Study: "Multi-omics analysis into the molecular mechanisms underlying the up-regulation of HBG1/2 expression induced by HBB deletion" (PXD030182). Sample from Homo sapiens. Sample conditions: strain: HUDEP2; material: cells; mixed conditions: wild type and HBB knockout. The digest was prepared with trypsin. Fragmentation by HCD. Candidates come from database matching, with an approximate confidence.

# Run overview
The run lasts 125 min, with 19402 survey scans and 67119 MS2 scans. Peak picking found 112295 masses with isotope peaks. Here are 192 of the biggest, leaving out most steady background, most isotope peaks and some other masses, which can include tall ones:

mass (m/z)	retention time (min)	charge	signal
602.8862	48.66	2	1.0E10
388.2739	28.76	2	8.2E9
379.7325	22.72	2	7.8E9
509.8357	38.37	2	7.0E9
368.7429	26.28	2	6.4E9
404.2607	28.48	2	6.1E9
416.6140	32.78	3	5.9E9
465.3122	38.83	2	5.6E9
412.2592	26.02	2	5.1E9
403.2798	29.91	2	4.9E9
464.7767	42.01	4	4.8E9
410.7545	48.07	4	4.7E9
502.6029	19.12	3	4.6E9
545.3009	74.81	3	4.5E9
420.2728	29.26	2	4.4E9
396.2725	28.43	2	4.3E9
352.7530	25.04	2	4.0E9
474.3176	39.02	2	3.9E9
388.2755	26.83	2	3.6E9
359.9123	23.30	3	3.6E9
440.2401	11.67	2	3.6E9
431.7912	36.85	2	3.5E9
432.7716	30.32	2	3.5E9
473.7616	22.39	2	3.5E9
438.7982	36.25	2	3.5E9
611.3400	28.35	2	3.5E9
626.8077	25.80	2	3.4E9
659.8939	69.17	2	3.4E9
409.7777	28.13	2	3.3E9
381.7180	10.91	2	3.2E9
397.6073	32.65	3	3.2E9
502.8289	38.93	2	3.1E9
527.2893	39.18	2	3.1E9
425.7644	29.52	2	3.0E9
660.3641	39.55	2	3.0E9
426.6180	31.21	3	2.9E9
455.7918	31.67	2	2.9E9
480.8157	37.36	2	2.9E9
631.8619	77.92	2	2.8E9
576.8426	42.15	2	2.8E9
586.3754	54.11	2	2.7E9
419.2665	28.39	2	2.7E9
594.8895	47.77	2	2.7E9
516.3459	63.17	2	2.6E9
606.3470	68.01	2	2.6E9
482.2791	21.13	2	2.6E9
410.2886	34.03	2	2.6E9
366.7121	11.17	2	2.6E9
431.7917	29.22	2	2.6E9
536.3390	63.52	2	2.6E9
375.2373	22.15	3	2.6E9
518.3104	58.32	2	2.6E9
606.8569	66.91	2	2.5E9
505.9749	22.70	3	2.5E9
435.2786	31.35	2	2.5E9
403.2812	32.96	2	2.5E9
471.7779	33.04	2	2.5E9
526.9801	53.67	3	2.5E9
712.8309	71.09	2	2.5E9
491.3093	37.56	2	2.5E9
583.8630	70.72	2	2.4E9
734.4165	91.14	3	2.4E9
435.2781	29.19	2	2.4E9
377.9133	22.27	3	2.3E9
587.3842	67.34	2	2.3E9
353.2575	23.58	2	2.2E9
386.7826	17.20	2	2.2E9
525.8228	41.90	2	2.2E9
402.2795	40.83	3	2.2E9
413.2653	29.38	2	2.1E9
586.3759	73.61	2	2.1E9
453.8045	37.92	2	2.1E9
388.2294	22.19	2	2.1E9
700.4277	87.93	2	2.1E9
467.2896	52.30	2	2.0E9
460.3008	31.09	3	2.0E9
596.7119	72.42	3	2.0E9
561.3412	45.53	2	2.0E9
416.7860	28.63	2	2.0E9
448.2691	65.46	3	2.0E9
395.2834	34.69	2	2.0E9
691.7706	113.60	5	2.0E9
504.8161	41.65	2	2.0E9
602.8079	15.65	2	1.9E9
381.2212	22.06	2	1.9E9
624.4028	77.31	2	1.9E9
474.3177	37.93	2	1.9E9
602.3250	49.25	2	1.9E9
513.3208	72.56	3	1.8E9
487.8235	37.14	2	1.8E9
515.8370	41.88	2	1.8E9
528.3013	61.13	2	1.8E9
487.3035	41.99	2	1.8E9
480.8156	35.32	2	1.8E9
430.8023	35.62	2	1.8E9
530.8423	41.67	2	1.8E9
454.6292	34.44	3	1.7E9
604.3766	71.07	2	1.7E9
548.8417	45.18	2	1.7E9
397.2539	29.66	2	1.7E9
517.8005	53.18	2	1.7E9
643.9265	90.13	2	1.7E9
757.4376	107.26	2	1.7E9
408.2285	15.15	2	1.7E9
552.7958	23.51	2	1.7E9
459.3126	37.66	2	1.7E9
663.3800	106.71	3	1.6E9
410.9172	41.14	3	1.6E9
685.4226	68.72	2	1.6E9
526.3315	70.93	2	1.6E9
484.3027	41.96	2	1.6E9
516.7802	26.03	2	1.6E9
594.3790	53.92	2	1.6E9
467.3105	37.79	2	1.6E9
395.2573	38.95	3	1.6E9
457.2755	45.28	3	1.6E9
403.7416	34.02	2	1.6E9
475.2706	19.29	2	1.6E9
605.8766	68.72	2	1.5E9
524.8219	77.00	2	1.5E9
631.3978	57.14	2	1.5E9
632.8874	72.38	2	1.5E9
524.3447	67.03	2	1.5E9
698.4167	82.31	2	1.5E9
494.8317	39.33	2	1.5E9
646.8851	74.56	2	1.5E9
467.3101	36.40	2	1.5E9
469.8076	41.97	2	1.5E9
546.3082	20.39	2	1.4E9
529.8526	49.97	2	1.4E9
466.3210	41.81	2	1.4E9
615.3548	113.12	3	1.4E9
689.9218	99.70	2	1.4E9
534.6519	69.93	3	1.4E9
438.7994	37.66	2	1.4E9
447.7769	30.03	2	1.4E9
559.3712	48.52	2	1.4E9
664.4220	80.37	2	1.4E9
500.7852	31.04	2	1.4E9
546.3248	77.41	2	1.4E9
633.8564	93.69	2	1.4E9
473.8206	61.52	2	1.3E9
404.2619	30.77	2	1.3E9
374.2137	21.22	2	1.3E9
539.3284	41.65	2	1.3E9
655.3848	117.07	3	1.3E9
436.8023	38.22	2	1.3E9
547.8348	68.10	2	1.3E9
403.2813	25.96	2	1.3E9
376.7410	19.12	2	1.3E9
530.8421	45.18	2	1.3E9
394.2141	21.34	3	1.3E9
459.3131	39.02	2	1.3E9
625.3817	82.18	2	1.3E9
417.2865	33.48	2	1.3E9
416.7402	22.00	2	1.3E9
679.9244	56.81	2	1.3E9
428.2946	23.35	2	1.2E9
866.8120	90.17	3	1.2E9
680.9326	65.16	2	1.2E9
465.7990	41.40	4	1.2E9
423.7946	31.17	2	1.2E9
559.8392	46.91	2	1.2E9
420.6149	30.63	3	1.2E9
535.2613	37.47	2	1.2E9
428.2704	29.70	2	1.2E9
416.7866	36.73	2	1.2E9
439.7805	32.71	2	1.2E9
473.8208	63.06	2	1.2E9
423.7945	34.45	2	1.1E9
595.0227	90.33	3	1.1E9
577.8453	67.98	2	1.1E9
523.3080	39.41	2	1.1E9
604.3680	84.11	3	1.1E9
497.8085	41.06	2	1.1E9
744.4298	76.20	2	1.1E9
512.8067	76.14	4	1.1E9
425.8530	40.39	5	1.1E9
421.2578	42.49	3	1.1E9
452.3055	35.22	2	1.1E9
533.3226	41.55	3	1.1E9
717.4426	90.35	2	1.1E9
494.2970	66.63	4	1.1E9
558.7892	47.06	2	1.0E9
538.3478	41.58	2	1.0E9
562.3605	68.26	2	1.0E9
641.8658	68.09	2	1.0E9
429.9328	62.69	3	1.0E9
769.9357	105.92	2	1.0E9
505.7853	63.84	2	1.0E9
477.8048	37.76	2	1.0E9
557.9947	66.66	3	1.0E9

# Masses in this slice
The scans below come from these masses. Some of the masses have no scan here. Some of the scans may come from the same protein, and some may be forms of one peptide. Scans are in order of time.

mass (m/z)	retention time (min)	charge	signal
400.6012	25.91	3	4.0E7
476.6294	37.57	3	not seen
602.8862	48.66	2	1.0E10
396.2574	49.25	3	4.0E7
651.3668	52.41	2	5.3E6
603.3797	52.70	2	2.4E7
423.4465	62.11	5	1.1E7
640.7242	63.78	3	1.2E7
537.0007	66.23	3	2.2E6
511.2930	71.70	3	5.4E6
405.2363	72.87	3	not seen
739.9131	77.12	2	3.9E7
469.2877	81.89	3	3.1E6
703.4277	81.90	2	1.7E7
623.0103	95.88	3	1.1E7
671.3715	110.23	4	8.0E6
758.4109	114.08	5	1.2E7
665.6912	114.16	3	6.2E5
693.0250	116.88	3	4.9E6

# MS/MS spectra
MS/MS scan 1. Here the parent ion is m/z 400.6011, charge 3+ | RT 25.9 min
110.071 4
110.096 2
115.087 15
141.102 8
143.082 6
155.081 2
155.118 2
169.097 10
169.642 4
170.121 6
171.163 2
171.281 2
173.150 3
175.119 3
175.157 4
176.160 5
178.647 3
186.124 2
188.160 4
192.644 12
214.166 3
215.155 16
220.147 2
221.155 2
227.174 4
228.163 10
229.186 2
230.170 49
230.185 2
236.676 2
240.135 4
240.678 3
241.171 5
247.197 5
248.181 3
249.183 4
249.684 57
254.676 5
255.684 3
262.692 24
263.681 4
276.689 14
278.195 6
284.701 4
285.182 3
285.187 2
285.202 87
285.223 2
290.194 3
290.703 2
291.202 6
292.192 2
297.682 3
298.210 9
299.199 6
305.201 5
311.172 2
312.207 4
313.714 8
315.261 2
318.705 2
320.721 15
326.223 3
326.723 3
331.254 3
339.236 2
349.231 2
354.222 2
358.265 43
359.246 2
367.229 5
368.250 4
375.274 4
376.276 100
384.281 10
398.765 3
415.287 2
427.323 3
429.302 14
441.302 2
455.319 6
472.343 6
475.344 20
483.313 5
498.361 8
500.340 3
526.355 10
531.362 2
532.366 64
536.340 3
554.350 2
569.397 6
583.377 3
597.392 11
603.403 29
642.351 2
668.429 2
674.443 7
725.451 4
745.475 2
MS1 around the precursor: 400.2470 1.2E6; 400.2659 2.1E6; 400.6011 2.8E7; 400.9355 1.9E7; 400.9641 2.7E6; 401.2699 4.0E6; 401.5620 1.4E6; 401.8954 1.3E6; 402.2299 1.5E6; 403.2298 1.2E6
Possible peptides:
- [TMT6plex]-KPAAAGVK[TMT6plex] (prob. 0.45)
- K[TMT6plex]PAAAGVK[TMT6plex] (prob. 0.40)
Protein: Histone H1.5 (H1-5, P16401)
Annotation (top candidate):
228.163	b2(2+)
230.170	cleaved tag
240.135	internal PAA
254.676	b3-H2O(2+)
263.681	b3(2+)
290.194	b4-H2O(2+)
299.199	b4(2+)
311.172	internal PAAA
354.222	b6-H2O(2+)
358.265	b1
359.246	y1-NH3
376.276	y1
427.323	a2
455.319	b2
475.344	y2
498.361	a3
526.355	b3
532.366	y3
569.397	a4
597.392	b4
603.403	y4
668.429	b5
674.443	y5
725.451	b6
745.475	y6

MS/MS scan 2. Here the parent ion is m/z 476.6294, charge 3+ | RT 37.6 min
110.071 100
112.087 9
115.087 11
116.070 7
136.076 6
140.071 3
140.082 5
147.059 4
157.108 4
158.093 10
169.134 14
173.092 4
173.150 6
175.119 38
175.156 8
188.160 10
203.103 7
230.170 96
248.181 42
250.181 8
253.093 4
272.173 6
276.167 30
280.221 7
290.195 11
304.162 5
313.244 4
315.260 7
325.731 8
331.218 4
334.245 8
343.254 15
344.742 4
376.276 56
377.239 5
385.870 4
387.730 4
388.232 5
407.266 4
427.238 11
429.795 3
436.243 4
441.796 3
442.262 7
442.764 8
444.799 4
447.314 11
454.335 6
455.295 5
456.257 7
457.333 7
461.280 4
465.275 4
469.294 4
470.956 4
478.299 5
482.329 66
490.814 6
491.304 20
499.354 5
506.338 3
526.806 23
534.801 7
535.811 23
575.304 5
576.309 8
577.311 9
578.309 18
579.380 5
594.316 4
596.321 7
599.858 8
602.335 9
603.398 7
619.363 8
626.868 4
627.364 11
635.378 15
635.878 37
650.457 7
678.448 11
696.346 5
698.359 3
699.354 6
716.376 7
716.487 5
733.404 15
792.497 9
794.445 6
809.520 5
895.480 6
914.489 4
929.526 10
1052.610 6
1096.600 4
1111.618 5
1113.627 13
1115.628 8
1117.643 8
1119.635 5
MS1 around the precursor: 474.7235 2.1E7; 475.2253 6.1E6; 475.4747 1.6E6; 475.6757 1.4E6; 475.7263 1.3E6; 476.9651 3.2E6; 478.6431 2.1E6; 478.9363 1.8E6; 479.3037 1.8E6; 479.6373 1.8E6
Possible peptides:
- [TMT6plex]-LRPVNQN[Deamidated]K[TMT6plex] (prob. 0.99)
Protein: RNA-binding protein FXR1 (FXR1, P51114)
Annotation:
112.087	Imm-R-NH3
230.170	cleaved tag
250.181	b2(2+)
290.195	b3-NH3(2+)
315.260	a1
343.254	b1
376.276	y1
469.294	b6(2+)
470.956	precursor-NH3(3+)
482.329	b2-NH3
491.304	y2
499.354	b2
526.806	b7(2+)
534.801	y7-NH3(2+)
579.380	b3-NH3
602.335	y3-NH3
619.363	y3
678.448	b4-NH3
716.376	y4-NH3
733.404	y4
792.497	b5-NH3
809.520	b5
929.526	y6
1052.610	b7

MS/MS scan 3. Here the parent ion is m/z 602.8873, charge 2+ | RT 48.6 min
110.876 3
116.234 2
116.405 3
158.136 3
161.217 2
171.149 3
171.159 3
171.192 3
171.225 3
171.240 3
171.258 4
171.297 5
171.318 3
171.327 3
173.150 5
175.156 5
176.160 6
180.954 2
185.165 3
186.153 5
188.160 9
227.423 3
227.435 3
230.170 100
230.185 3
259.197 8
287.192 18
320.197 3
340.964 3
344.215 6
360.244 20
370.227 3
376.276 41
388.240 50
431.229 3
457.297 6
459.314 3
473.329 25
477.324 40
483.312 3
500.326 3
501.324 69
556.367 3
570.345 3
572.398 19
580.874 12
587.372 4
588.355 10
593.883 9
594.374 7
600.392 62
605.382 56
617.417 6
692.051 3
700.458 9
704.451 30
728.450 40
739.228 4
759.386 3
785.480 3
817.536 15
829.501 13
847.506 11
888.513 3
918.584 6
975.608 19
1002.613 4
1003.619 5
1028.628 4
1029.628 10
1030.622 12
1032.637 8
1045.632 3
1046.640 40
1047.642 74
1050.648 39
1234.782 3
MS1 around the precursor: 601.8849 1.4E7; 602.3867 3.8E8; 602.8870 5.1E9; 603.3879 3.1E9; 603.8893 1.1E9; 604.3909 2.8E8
Possible peptides:
- [TMT6plex]-GTLVQTK[TMT6plex] (prob. 0.99)
Protein: Histone H1.5 (H1-5, P16401) (or a close relative)
Annotation:
230.170	cleaved tag
259.197	a1
287.192	b1
344.215	y4-NH3(2+)
360.244	a2
370.227	b2-H2O
376.276	y1
388.240	b2
459.314	y2-H2O
473.329	a3
477.324	y2
483.312	b3-H2O
501.324	b3
572.398	a4
587.372	y3-H2O
588.355	y3-NH3
593.883	precursor-H2O(2+)
594.374	precursor-NH3(2+)
600.392	b4
605.382	y3
700.458	a5
704.451	y4
728.450	b5
817.536	y5
829.501	b6
918.584	y6

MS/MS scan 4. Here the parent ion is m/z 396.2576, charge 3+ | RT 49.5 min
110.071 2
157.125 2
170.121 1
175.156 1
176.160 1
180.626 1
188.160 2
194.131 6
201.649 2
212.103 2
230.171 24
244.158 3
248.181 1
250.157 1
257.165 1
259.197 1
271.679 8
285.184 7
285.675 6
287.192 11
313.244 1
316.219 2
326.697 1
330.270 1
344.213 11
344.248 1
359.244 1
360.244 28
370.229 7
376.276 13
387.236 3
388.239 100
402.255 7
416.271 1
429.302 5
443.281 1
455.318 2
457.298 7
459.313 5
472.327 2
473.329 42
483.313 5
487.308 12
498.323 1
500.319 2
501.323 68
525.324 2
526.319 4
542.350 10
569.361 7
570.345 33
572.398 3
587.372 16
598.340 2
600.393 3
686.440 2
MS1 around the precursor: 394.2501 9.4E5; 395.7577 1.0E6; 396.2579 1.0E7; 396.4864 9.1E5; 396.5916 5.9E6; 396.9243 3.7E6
Relative to scan 3, this peptide measures about 18.01 Da lighter. Recurring here: scan 3's b1, b2, b3, b4 and y1. Moved by the same mass: that scan's y2 to 459.313, y3 to 587.372, y4 to 686.440.
Possible peptides:
- [TMT6plex]-GTLVQT[Dehydrated]K[TMT6plex] (prob. 0.90)
Protein: Histone H1.5 (H1-5, P16401) (or a close relative)
Annotation:
212.103	internal QT[Dehydrated]
230.171	cleaved tag
259.197	a1
285.184	y3-H2O(2+)
285.675	y3-NH3(2+)
287.192	b1
360.244	a2
370.229	b2-H2O
376.276	y1
388.239	b2
459.313	y2
473.329	a3
483.313	b3-H2O
501.323	b3
569.361	y3-H2O
570.345	y3-NH3
572.398	a4
587.372	y3
600.393	b4
686.440	y4

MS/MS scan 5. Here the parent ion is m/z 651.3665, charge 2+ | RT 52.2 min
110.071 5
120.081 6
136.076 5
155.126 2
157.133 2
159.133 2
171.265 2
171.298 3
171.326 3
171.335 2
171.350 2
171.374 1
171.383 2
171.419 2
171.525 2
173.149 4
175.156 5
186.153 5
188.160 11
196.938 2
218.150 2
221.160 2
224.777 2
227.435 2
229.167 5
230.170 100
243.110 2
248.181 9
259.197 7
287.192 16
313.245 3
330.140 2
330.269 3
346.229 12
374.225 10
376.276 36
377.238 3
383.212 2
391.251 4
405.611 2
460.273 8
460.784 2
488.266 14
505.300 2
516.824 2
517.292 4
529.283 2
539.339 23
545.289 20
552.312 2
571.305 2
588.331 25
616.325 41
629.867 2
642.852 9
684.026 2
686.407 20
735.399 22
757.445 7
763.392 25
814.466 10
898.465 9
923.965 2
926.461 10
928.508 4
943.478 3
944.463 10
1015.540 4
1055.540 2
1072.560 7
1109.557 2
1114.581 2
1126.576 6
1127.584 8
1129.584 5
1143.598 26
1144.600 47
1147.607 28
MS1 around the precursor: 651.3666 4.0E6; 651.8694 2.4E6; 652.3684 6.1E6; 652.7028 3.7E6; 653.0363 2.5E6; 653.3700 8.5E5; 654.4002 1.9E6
Possible peptides:
- [TMT6plex]-GSNGAFYK[TMT6plex] (prob. 0.99)
Protein: RNA-binding protein FXR1 (FXR1, P51114) (or a close relative)
Annotation:
120.081	Imm-F
136.076	Imm-Y
230.170	cleaved tag
243.110	internal NGA
259.197	a1
287.192	b1
330.140	internal SNGA
346.229	a2
374.225	b2
376.276	y1
460.273	a3
488.266	b3
517.292	a4
539.339	y2
545.289	b4
588.331	a5
616.325	b5
642.852	precursor-NH3(2+)
686.407	y3
735.399	a6
757.445	y4
763.392	b6
814.466	y5
898.465	a7
926.461	b7
928.508	y6
1015.540	y7

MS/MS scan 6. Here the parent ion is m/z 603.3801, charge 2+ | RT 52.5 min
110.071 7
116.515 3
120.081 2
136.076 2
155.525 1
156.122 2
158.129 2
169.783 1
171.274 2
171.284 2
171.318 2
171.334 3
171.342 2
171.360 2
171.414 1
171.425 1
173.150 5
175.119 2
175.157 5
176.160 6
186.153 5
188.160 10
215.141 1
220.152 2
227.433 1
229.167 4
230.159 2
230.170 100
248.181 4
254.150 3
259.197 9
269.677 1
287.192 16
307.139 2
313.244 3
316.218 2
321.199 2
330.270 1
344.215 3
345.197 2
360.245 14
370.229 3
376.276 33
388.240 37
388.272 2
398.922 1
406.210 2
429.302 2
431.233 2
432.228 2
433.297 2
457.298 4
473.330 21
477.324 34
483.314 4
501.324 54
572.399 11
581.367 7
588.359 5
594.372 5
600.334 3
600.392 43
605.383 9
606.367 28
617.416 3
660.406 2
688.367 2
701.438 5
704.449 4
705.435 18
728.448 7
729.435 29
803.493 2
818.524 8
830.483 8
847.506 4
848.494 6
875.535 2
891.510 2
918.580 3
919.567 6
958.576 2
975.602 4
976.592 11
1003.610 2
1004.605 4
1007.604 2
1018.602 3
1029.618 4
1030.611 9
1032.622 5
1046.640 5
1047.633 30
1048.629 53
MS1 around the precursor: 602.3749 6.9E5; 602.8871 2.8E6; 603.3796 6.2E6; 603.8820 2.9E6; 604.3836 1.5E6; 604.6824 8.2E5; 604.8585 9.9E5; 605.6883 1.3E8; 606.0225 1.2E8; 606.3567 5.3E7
Against scan 3, the neutral mass is about 0.99 Da heavier. Shared peaks include scan 3's b1, b2, b3, b4, y1 and y2. Moved by the same mass: scan 3's b5 to 729.435, b6 to 830.483, y3 to 606.367, y4 to 705.435, y5 to 818.524.
Possible peptides:
- [TMT6plex]-GTLVQ[Deamidated]TK[TMT6plex] (prob. 0.99)
Protein: Histone H1.5 (H1-5, P16401) (or a close relative)
Annotation:
215.141	internal TL
230.170	cleaved tag
259.197	a1
287.192	b1
344.215	y4-H2O(2+)
360.245	a2
370.229	b2-H2O
376.276	y1
388.240	b2
473.330	a3
477.324	y2
483.314	b3-H2O
501.324	b3
572.399	a4
588.359	y3-H2O
594.372	precursor-H2O(2+)
600.392	b4
606.367	y3
701.438	a5
705.435	y4
729.435	b5
818.524	y5
830.483	b6
919.567	y6

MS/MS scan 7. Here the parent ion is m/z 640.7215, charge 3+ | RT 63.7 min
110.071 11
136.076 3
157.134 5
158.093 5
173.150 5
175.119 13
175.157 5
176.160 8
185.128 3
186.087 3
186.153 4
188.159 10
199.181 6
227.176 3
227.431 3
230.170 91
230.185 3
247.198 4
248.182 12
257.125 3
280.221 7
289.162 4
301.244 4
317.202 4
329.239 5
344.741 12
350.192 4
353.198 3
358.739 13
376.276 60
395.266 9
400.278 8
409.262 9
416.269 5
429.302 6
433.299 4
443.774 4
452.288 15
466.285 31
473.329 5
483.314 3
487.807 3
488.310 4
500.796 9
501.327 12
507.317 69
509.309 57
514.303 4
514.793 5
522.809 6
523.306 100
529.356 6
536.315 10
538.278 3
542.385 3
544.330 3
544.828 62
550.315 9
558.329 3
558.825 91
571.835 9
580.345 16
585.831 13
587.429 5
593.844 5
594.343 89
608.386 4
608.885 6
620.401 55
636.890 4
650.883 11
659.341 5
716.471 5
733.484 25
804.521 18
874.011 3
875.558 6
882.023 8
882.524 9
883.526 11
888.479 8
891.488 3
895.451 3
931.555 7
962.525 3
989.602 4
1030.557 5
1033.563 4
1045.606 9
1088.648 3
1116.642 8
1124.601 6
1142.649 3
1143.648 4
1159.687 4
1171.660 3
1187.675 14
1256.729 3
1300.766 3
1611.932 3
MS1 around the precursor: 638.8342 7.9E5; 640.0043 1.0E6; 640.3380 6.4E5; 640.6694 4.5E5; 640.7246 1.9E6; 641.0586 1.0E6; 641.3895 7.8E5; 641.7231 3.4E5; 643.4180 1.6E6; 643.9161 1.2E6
Possible peptides:
- [TMT6plex]-K[TMT6plex]ETNNAAIIMK[TMT6plex] (prob. 0.99)
Protein: Glia maturation factor beta (GMFB, P60983)
Annotation:
157.134	internal AI-CO
158.093	internal NA-CO
185.128	internal AI
186.087	internal NA
199.181	internal II-CO
227.176	internal II
230.170	cleaved tag
257.125	internal NAA
358.739	b2(2+)
376.276	y1
409.262	b3(2+)
466.285	b4(2+)
507.317	y2
514.303	b5-H2O(2+)
514.793	b5-NH3(2+)
523.306	b5(2+)
550.315	b6-NH3(2+)
558.825	b6(2+)
585.831	b7-NH3(2+)
587.429	b1
593.844	y9-H2O(2+)
594.343	b7(2+)
620.401	y3
650.883	b8(2+)
716.471	b2
733.484	y4
804.521	y5
875.558	y6
931.555	b4
989.602	y7
1045.606	b5
1088.648	a6
1116.642	b6
1159.687	a7
1187.675	b7
1300.766	b8

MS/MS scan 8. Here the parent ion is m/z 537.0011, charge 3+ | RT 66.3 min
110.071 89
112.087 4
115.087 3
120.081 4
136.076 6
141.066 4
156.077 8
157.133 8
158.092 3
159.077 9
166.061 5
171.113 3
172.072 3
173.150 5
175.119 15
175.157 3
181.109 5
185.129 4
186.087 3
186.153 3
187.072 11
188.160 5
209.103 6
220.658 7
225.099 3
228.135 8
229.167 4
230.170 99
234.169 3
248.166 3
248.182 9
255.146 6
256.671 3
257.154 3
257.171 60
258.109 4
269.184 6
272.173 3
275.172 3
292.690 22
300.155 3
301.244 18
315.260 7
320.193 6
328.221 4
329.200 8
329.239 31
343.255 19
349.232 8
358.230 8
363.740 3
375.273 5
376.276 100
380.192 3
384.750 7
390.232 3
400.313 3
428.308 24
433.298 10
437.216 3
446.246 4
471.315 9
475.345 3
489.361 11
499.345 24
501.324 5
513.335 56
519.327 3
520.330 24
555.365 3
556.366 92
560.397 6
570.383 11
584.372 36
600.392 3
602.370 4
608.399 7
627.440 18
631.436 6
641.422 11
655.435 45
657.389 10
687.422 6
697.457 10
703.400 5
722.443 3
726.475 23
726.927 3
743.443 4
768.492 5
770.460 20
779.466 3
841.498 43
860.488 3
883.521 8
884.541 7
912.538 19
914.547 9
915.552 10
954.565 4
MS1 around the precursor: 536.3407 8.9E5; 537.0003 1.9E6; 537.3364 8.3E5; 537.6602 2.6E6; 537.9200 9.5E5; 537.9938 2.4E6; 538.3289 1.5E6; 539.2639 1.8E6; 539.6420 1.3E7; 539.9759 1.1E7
Possible peptides:
- [TMT6plex]-IPPANGQAAAIK[TMT6plex] (prob. 0.90)
Protein: 3'-5' RNA helicase YTHDC2 (YTHDC2, Q9H6S0)
Annotation:
230.170	cleaved tag
315.260	a1
343.255	b1
376.276	y1
489.361	y2
560.397	y3
608.399	b4
631.436	y4
722.443	b5
779.466	b6
Probable co-eluting peptide: [TMT6plex]-QLVAEAIHSGK[TMT6plex], 3+, precursor 537.66. Ions: y2 433.298, b2 471.315, y3 520.330, b3 570.383, b4 641.422, y4 657.389, b5 770.460, b6 841.498

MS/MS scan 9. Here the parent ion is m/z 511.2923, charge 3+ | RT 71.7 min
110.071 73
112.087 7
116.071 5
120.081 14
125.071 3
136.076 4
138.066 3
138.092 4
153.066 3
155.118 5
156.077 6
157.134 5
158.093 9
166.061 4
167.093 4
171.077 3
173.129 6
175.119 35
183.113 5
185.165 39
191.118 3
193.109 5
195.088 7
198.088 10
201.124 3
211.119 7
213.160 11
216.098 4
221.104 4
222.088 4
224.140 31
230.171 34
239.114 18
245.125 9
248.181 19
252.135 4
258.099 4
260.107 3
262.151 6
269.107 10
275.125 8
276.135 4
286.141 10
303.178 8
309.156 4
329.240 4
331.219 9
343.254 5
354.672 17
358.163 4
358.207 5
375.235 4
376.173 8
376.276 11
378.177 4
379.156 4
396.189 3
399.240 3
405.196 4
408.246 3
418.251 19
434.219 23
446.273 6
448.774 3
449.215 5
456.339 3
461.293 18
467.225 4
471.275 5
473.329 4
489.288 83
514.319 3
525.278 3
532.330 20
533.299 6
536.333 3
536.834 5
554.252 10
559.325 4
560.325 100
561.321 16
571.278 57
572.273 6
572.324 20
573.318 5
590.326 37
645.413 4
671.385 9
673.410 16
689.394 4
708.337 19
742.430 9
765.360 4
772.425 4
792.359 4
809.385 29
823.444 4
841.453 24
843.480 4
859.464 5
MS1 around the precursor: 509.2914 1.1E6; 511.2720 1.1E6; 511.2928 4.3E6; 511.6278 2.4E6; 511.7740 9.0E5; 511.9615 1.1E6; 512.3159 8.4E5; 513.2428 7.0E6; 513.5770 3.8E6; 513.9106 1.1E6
Possible peptides: unknown

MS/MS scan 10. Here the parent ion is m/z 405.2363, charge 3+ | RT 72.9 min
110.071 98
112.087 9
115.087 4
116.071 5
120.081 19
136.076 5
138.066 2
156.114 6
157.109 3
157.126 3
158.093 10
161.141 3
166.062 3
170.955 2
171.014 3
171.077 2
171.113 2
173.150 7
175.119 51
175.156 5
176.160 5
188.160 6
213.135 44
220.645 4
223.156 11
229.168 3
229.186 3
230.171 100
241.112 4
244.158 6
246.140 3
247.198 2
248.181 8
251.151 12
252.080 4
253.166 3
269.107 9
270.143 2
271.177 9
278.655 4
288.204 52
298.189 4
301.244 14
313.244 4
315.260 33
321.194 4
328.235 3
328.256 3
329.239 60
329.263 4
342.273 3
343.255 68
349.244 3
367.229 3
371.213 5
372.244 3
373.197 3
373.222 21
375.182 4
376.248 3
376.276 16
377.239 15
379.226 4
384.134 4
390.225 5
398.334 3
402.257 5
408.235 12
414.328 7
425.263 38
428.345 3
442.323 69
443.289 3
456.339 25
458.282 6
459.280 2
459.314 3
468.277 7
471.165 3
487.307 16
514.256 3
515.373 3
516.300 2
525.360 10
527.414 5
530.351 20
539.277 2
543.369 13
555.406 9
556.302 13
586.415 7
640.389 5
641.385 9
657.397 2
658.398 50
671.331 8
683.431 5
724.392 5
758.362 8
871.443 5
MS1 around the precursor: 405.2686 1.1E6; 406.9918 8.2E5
Possible peptides:
- [TMT6plex]-ILSDMHLR (prob. 0.99)
Protein: RNA-binding protein FXR1 (FXR1, P51114)
Annotation:
110.071	Imm-H
112.087	Imm-R-NH3
157.109	y1-H2O
158.093	y1-NH3
175.119	y1
213.135	y3(2+)
223.156	internal HL-CO
230.171	cleaved tag
241.112	internal MH-CO
251.151	internal HL
269.107	internal MH
270.143	y4-NH3(2+)
271.177	y2-NH3
278.655	y4(2+)
288.204	y2
315.260	a1
343.255	b1
384.134	internal DMH
408.235	y3-NH3
425.263	y3
428.345	a2
456.339	b2
471.165	internal SDMH
515.373	a3
525.360	b3-H2O
539.277	y4-NH3
543.369	b3
556.302	y4
640.389	b4-H2O
658.398	b4
671.331	y5
758.362	y6
871.443	y7

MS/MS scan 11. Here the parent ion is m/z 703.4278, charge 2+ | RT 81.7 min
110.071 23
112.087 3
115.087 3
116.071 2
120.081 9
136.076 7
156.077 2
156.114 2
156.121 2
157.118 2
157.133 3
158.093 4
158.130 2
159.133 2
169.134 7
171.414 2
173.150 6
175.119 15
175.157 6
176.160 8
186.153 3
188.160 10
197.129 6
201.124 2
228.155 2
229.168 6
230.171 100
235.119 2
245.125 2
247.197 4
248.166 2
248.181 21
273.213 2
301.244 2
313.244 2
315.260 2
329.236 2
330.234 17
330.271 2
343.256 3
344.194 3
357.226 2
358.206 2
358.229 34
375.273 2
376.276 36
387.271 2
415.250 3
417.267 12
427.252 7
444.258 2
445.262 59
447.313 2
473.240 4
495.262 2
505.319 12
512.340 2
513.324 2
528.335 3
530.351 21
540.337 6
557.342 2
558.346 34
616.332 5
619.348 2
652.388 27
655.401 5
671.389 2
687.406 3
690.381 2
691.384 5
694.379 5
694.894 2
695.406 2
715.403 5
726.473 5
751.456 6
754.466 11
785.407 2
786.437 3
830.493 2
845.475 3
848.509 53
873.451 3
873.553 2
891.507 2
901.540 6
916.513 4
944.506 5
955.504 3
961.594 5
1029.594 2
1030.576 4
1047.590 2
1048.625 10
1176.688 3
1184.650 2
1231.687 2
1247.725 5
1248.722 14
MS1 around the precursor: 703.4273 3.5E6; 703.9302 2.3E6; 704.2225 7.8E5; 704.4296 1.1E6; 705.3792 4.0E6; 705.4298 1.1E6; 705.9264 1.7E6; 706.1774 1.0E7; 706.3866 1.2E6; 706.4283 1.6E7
Possible peptides:
- [TMT6plex]-QSLPVFEK[TMT6plex] (prob. 0.99)
Protein: 3'-5' RNA helicase YTHDC2 (YTHDC2, Q9H6S0)
Annotation:
120.081	Imm-F
169.134	internal PV-CO
197.129	internal PV
201.124	internal SL
230.171	cleaved tag
330.234	a1
358.229	b1
376.276	y1
417.267	a2
427.252	b2-H2O
445.262	b2
473.240	internal PVFE
505.319	y2
530.351	a3
540.337	b3-H2O
558.346	b3
652.388	y3
655.401	b4
726.473	a5
751.456	y4
754.466	b5
830.493	y5-H2O
848.509	y5
901.540	b6
961.594	y6
1030.576	b7
1048.625	y7

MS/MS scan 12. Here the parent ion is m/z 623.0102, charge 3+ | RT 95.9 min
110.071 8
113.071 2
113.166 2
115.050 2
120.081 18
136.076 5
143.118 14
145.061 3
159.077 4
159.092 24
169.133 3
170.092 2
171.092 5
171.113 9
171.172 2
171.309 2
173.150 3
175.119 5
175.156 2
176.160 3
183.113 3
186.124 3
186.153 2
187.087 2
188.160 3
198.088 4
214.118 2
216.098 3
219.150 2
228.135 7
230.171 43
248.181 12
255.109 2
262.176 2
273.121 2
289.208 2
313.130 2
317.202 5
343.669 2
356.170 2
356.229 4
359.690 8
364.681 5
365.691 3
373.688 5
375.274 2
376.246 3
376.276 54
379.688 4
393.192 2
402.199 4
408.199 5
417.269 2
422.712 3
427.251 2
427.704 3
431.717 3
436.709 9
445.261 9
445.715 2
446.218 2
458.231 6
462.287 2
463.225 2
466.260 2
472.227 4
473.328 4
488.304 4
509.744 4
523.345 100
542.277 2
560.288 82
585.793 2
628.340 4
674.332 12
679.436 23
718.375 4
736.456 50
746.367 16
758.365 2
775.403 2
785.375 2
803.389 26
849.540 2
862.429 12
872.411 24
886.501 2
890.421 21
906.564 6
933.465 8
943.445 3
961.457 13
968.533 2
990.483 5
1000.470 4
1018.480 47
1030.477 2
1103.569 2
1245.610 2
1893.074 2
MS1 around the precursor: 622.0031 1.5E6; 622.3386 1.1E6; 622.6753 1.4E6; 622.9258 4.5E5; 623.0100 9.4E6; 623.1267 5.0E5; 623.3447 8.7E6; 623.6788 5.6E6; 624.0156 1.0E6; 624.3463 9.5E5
Possible peptides:
- [TMT6plex]-SQDWGSAGLGGVFK[TMT6plex] (prob. 0.99)
Protein: 3'-5' RNA helicase YTHDC2 (YTHDC2, Q9H6S0)
Annotation:
115.050	internal GG
120.081	Imm-F
143.118	internal GL-CO
145.061	internal GS
159.077	internal SA
159.092	Imm-W
171.113	internal GL
198.088	internal GSA-H2O
214.118	internal GGV
216.098	internal GSA
228.135	internal GLG
230.171	cleaved tag
262.176	y2(2+)
273.121	internal GSAG
289.208	a1
317.202	b1
376.276	y1
417.269	a2
427.251	b2-H2O
445.261	b2
523.345	y2
542.277	b3-H2O
560.288	b3
679.436	y4
718.375	a4
736.456	y5
746.367	b4
785.375	b5-H2O
803.389	b5
849.540	y6
862.429	a6
872.411	b6-H2O
890.421	b6
906.564	y7
933.465	a7
943.445	b7-H2O
961.457	b7
990.483	a8
1000.470	b8-H2O
1018.480	b8
1245.610	b11

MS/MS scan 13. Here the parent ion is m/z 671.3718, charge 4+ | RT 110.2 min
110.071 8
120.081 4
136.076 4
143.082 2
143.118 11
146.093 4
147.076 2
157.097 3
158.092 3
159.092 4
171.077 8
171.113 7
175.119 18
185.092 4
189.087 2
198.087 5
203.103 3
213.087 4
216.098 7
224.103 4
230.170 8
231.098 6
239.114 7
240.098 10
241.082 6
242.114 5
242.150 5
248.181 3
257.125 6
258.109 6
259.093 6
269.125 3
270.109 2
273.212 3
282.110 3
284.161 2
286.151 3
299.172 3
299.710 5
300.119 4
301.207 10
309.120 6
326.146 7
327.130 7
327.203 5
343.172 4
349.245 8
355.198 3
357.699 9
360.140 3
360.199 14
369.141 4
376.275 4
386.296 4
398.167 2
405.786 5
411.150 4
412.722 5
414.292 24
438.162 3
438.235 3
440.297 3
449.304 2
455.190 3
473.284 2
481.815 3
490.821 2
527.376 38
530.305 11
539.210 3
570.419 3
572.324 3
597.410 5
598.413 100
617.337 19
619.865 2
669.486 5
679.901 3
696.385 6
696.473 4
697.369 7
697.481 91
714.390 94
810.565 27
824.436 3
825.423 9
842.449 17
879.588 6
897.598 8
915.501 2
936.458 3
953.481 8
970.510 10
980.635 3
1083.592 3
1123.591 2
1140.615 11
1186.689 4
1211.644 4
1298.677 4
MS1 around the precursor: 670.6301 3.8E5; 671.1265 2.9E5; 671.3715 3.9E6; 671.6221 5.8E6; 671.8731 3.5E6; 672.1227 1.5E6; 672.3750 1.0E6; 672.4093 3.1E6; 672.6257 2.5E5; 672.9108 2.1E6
Possible peptides:
- [TMT6plex]-AIIAVLSTEEQSAGLQQPSGIGQR (prob. 0.99)
Protein: 3'-5' RNA helicase YTHDC2 (YTHDC2, Q9H6S0)
Annotation:
143.118	internal AV-CO
157.097	internal PS-CO
158.092	y1-NH3
171.077	internal ST-H2O
171.113	internal AV
175.119	y1
185.092	internal PS
189.087	internal ST
198.087	internal QS-H2O
203.103	internal TE-CO
213.087	internal TE-H2O
216.098	internal QS
224.103	internal PSG-H2O
230.170	cleaved tag
231.098	internal TE
240.098	internal EQ-H2O
241.082	internal EE-H2O
242.114	internal PSG
242.150	internal LQ
257.125	internal QQ
258.109	internal EQ
259.093	internal EE
273.212	a1
286.151	y2-NH3
299.172	internal GLQ
301.207	b1
343.172	y3-NH3
355.198	internal PSGI
357.699	y7(2+)
360.140	internal TEE
360.199	y3
386.296	a2
412.722	y8-H2O(2+)
414.292	b2
473.284	y4
527.376	b3
530.305	y5
570.419	a4
598.413	b4
617.337	y6
669.486	a5
696.385	y7-H2O
697.369	y7-NH3
697.481	b5
714.390	y7
810.565	b6
824.436	y8-H2O
825.423	y8-NH3
842.449	y8
879.588	b7-H2O
897.598	b7
953.481	y9-NH3
970.510	y9
980.635	b8-H2O
1083.592	y10
1123.591	y11-NH3
1140.615	y11
1211.644	y12
1298.677	y13

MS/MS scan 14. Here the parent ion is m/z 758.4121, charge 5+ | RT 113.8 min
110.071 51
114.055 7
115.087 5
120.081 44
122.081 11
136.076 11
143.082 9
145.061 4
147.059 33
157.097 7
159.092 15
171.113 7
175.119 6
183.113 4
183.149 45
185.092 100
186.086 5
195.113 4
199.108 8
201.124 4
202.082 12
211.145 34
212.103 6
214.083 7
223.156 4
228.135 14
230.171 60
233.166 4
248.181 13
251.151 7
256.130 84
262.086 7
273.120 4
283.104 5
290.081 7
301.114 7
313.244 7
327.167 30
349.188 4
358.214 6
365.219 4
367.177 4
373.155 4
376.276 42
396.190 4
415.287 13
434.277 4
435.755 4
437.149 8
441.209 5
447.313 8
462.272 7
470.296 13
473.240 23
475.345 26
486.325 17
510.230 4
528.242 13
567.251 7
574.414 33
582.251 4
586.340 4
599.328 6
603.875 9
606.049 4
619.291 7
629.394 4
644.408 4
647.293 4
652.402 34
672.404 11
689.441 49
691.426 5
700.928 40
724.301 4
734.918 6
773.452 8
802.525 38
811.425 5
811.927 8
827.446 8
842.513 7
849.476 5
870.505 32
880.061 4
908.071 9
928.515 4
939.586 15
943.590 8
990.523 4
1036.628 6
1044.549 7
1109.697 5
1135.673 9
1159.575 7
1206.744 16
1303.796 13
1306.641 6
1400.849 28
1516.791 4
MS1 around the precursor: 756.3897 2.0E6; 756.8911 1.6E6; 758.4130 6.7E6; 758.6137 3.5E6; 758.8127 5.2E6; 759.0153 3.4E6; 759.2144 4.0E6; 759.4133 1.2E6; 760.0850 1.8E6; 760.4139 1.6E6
Possible peptides:
- [+42.0106]-AAAANSGSSLPLFDC[+71.0371]PTWAGK[+229.1629]PPPGLHLDVVK[+229.1629] (prob. 0.90)
Protein: Nuclear inhibitor of protein phosphatase 1 (PPP1R8, Q12972)
Annotation:
110.071	Imm-H
114.055	b1
115.087	internal AA-CO
120.081	Imm-F
143.082	internal AA
145.061	internal SG
157.097	a2
159.092	Imm-W
171.113	internal GL
183.113	internal SL-H2O
183.149	internal LP-CO
185.092	b2
186.086	internal AN
195.113	internal PP
199.108	internal PT
201.124	internal SL
202.082	internal NS
211.145	internal LP
223.156	internal LH-CO
228.135	a3
230.171	cleaved tag
251.151	internal LH
256.130	b3
262.086	internal DC[+71.0371]-CO
273.120	internal ANS
290.081	internal DC[+71.0371]
327.167	b4
349.188	internal PPPG
358.214	internal PLF
365.219	internal PPGL
373.155	internal C[+71.0371]PT
376.276	y1
415.287	internal GK[+229.1629]
437.149	internal FDC[+71.0371]
441.209	b5
462.272	internal PPPGL
470.296	y6(2+)
473.240	internal PLFD
475.345	y2
486.325	internal AGK[+229.1629]
510.230	b6-H2O
528.242	b6
567.251	b7-H2O
574.414	y3
599.328	internal PPPGLH
603.875	y9(2+)
629.394	y14(3+)
652.402	y10(2+)
672.404	internal WAGK[+229.1629]
689.441	y4
691.426	y15(3+)
700.928	y11(2+)
802.525	y5
870.505	internal PTWAGK[+229.1629]
908.071	y13(2+)
939.586	y6
943.590	y14(2+)
1036.628	y15(2+)
1109.697	y8
1135.673	y17(2+)
1206.744	y9
1303.796	y10
1400.849	y11

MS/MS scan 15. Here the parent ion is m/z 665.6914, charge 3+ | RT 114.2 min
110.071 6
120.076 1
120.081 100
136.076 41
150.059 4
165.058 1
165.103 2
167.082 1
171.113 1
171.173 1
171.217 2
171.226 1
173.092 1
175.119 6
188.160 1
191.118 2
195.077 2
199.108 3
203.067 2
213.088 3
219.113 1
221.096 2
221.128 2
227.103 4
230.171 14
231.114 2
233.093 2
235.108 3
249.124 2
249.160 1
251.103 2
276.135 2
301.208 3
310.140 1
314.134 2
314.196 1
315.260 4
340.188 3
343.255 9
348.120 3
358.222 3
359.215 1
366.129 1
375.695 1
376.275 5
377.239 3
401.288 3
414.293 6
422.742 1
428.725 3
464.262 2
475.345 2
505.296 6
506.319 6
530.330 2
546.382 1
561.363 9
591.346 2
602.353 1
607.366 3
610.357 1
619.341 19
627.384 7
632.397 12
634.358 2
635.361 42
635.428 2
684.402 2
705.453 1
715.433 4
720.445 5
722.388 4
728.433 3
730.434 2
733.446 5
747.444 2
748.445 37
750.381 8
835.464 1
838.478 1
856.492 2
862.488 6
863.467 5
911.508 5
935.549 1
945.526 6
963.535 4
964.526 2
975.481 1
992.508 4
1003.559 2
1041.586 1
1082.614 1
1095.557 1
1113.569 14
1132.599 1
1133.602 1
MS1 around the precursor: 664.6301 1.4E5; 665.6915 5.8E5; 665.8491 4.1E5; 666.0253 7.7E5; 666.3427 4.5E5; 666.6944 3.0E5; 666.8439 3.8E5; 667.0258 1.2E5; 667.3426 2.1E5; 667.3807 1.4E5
Possible peptides:
- [TMT6plex]-FQNMLEFQTPELLR (prob. 0.99)
Protein: 3'-5' RNA helicase YTHDC2 (YTHDC2, Q9H6S0)
Annotation:
120.081	Imm-F
175.119	y1
230.171	cleaved tag
314.196	y5(2+)
340.188	internal PEL
377.239	b1
401.288	y3
505.296	b2
530.330	y4
591.346	a3
610.357	y5-NH3
619.341	b3
627.384	y5
722.388	a4
728.433	y6
750.381	b4
838.478	y7-H2O
856.492	y7
863.467	b5
975.481	b6-NH3
992.508	b6
1003.559	y8
1132.599	y9
1133.602	y9+i

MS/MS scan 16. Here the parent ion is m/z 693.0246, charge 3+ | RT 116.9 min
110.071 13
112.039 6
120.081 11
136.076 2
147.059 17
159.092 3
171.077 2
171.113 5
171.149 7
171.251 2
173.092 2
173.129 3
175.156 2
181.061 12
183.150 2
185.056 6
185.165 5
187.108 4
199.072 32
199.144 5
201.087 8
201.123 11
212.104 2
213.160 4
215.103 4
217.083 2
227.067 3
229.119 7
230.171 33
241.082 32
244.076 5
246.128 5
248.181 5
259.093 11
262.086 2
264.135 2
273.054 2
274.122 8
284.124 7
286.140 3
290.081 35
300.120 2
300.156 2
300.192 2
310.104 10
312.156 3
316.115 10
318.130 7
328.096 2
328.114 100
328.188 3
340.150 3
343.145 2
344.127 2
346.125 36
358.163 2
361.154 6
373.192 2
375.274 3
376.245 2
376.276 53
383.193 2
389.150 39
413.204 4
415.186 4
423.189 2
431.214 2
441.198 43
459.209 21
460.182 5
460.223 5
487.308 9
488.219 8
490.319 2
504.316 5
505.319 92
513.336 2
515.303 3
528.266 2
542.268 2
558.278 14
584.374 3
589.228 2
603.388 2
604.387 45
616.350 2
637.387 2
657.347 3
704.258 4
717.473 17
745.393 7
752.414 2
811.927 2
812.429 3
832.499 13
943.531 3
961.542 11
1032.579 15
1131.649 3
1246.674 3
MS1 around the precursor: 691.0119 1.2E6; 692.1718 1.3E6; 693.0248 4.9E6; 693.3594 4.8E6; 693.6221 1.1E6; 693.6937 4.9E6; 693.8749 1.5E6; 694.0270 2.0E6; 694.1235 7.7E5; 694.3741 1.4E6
Possible peptides:
- [+42.0106]-SESLVVC[+71.0371]DVAEDLVEK[+229.1629] (prob. 0.90)
Protein: Glia maturation factor beta (GMFB, P60983)
Annotation:
171.113	internal VA
171.149	internal VV-CO
173.092	internal AE-CO
173.129	internal SL-CO
185.165	internal LV-CO
187.108	internal DV-CO
199.072	internal ES-H2O
199.144	internal VV
201.087	internal AE
201.123	internal SL
213.160	internal LV
215.103	internal DV
217.083	internal ES
229.119	internal DL
230.171	cleaved tag
241.082	b2-H2O
246.128	internal VC[+71.0371]-CO
259.093	b2
262.086	internal C[+71.0371]D-CO
274.122	internal VC[+71.0371]
286.140	internal DVA
290.081	internal C[+71.0371]D
300.156	internal VAE
300.192	internal SLV
316.115	internal AED
318.130	a3
328.114	b3-H2O
328.188	internal DLV
340.150	internal EDL-H2O
346.125	b3
358.163	internal EDL
373.192	internal VVC[+71.0371]
376.276	y1
389.150	internal VC[+71.0371]D
415.186	internal DVAE
431.214	a4
441.198	b4-H2O
459.209	b4
487.308	y2-H2O
488.219	internal VVC[+71.0371]D
505.319	y2
558.278	b5
604.387	y3
657.347	b6
717.473	y4
832.499	y5
943.531	y6-H2O
961.542	y6
1032.579	y7
1131.649	y8
1246.674	y9

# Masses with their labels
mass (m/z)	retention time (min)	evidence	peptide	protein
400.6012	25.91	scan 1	[TMT6plex]-KPAAAGVK[TMT6plex] (site uncertain)	H1-5
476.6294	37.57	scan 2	[TMT6plex]-LRPVNQN[Deamidated]K[TMT6plex]	FXR1
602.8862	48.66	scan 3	[TMT6plex]-GTLVQTK[TMT6plex]	H1-5 (or a close relative)
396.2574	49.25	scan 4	[TMT6plex]-GTLVQT[Dehydrated]K[TMT6plex]	H1-5 (or a close relative)
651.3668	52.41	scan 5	[TMT6plex]-GSNGAFYK[TMT6plex]	FXR1 (or a close relative)
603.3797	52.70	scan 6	[TMT6plex]-GTLVQ[Deamidated]TK[TMT6plex]	H1-5 (or a close relative)
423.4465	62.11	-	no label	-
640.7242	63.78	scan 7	[TMT6plex]-K[TMT6plex]ETNNAAIIMK[TMT6plex]	GMFB
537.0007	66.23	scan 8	[TMT6plex]-IPPANGQAAAIK[TMT6plex]	YTHDC2
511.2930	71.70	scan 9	no label	-
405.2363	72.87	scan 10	[TMT6plex]-ILSDMHLR	FXR1
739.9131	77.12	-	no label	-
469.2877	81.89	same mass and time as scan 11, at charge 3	[TMT6plex]-QSLPVFEK[TMT6plex]	YTHDC2
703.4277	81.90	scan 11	[TMT6plex]-QSLPVFEK[TMT6plex]	YTHDC2
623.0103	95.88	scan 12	[TMT6plex]-SQDWGSAGLGGVFK[TMT6plex]	YTHDC2
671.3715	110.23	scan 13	[TMT6plex]-AIIAVLSTEEQSAGLQQPSGIGQR	YTHDC2
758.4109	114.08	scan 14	[+42.0106]-AAAANSGSSLPLFDC[+71.0371]PTWAGK[+229.1629]PPPGLHLDVVK[+229.1629]	PPP1R8
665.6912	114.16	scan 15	[TMT6plex]-FQNMLEFQTPELLR	YTHDC2
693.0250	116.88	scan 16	[+42.0106]-SESLVVC[+71.0371]DVAEDLVEK[+229.1629]	GMFB

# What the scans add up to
- Scans 1, 3, 4 and 6: 2 peptides of Histone H1.5 (H1-5, P16401). These scans cover residues 94-100 and 161-168 of its 226 residues. 1 of the peptides could also come from a close relative.
- Scans 2, 5 and 10: 3 peptides of RNA-binding protein FXR1 (FXR1, P51114). These scans cover residues 10-17, 112-119 and 183-190 of its 621 residues. 1 of the peptides could also come from a close relative.
- Scans 7 and 16: 2 peptides of Glia maturation factor beta (GMFB, P60983). These scans cover residues 2-17 and 25-35 of its 142 residues.
- Scans 8, 11, 12, 13 and 15: 5 peptides of 3'-5' RNA helicase YTHDC2 (YTHDC2, Q9H6S0). These scans cover residues 191-198, 757-770, 1017-1028, 1155-1178 and 1357-1370 of its 1430 residues.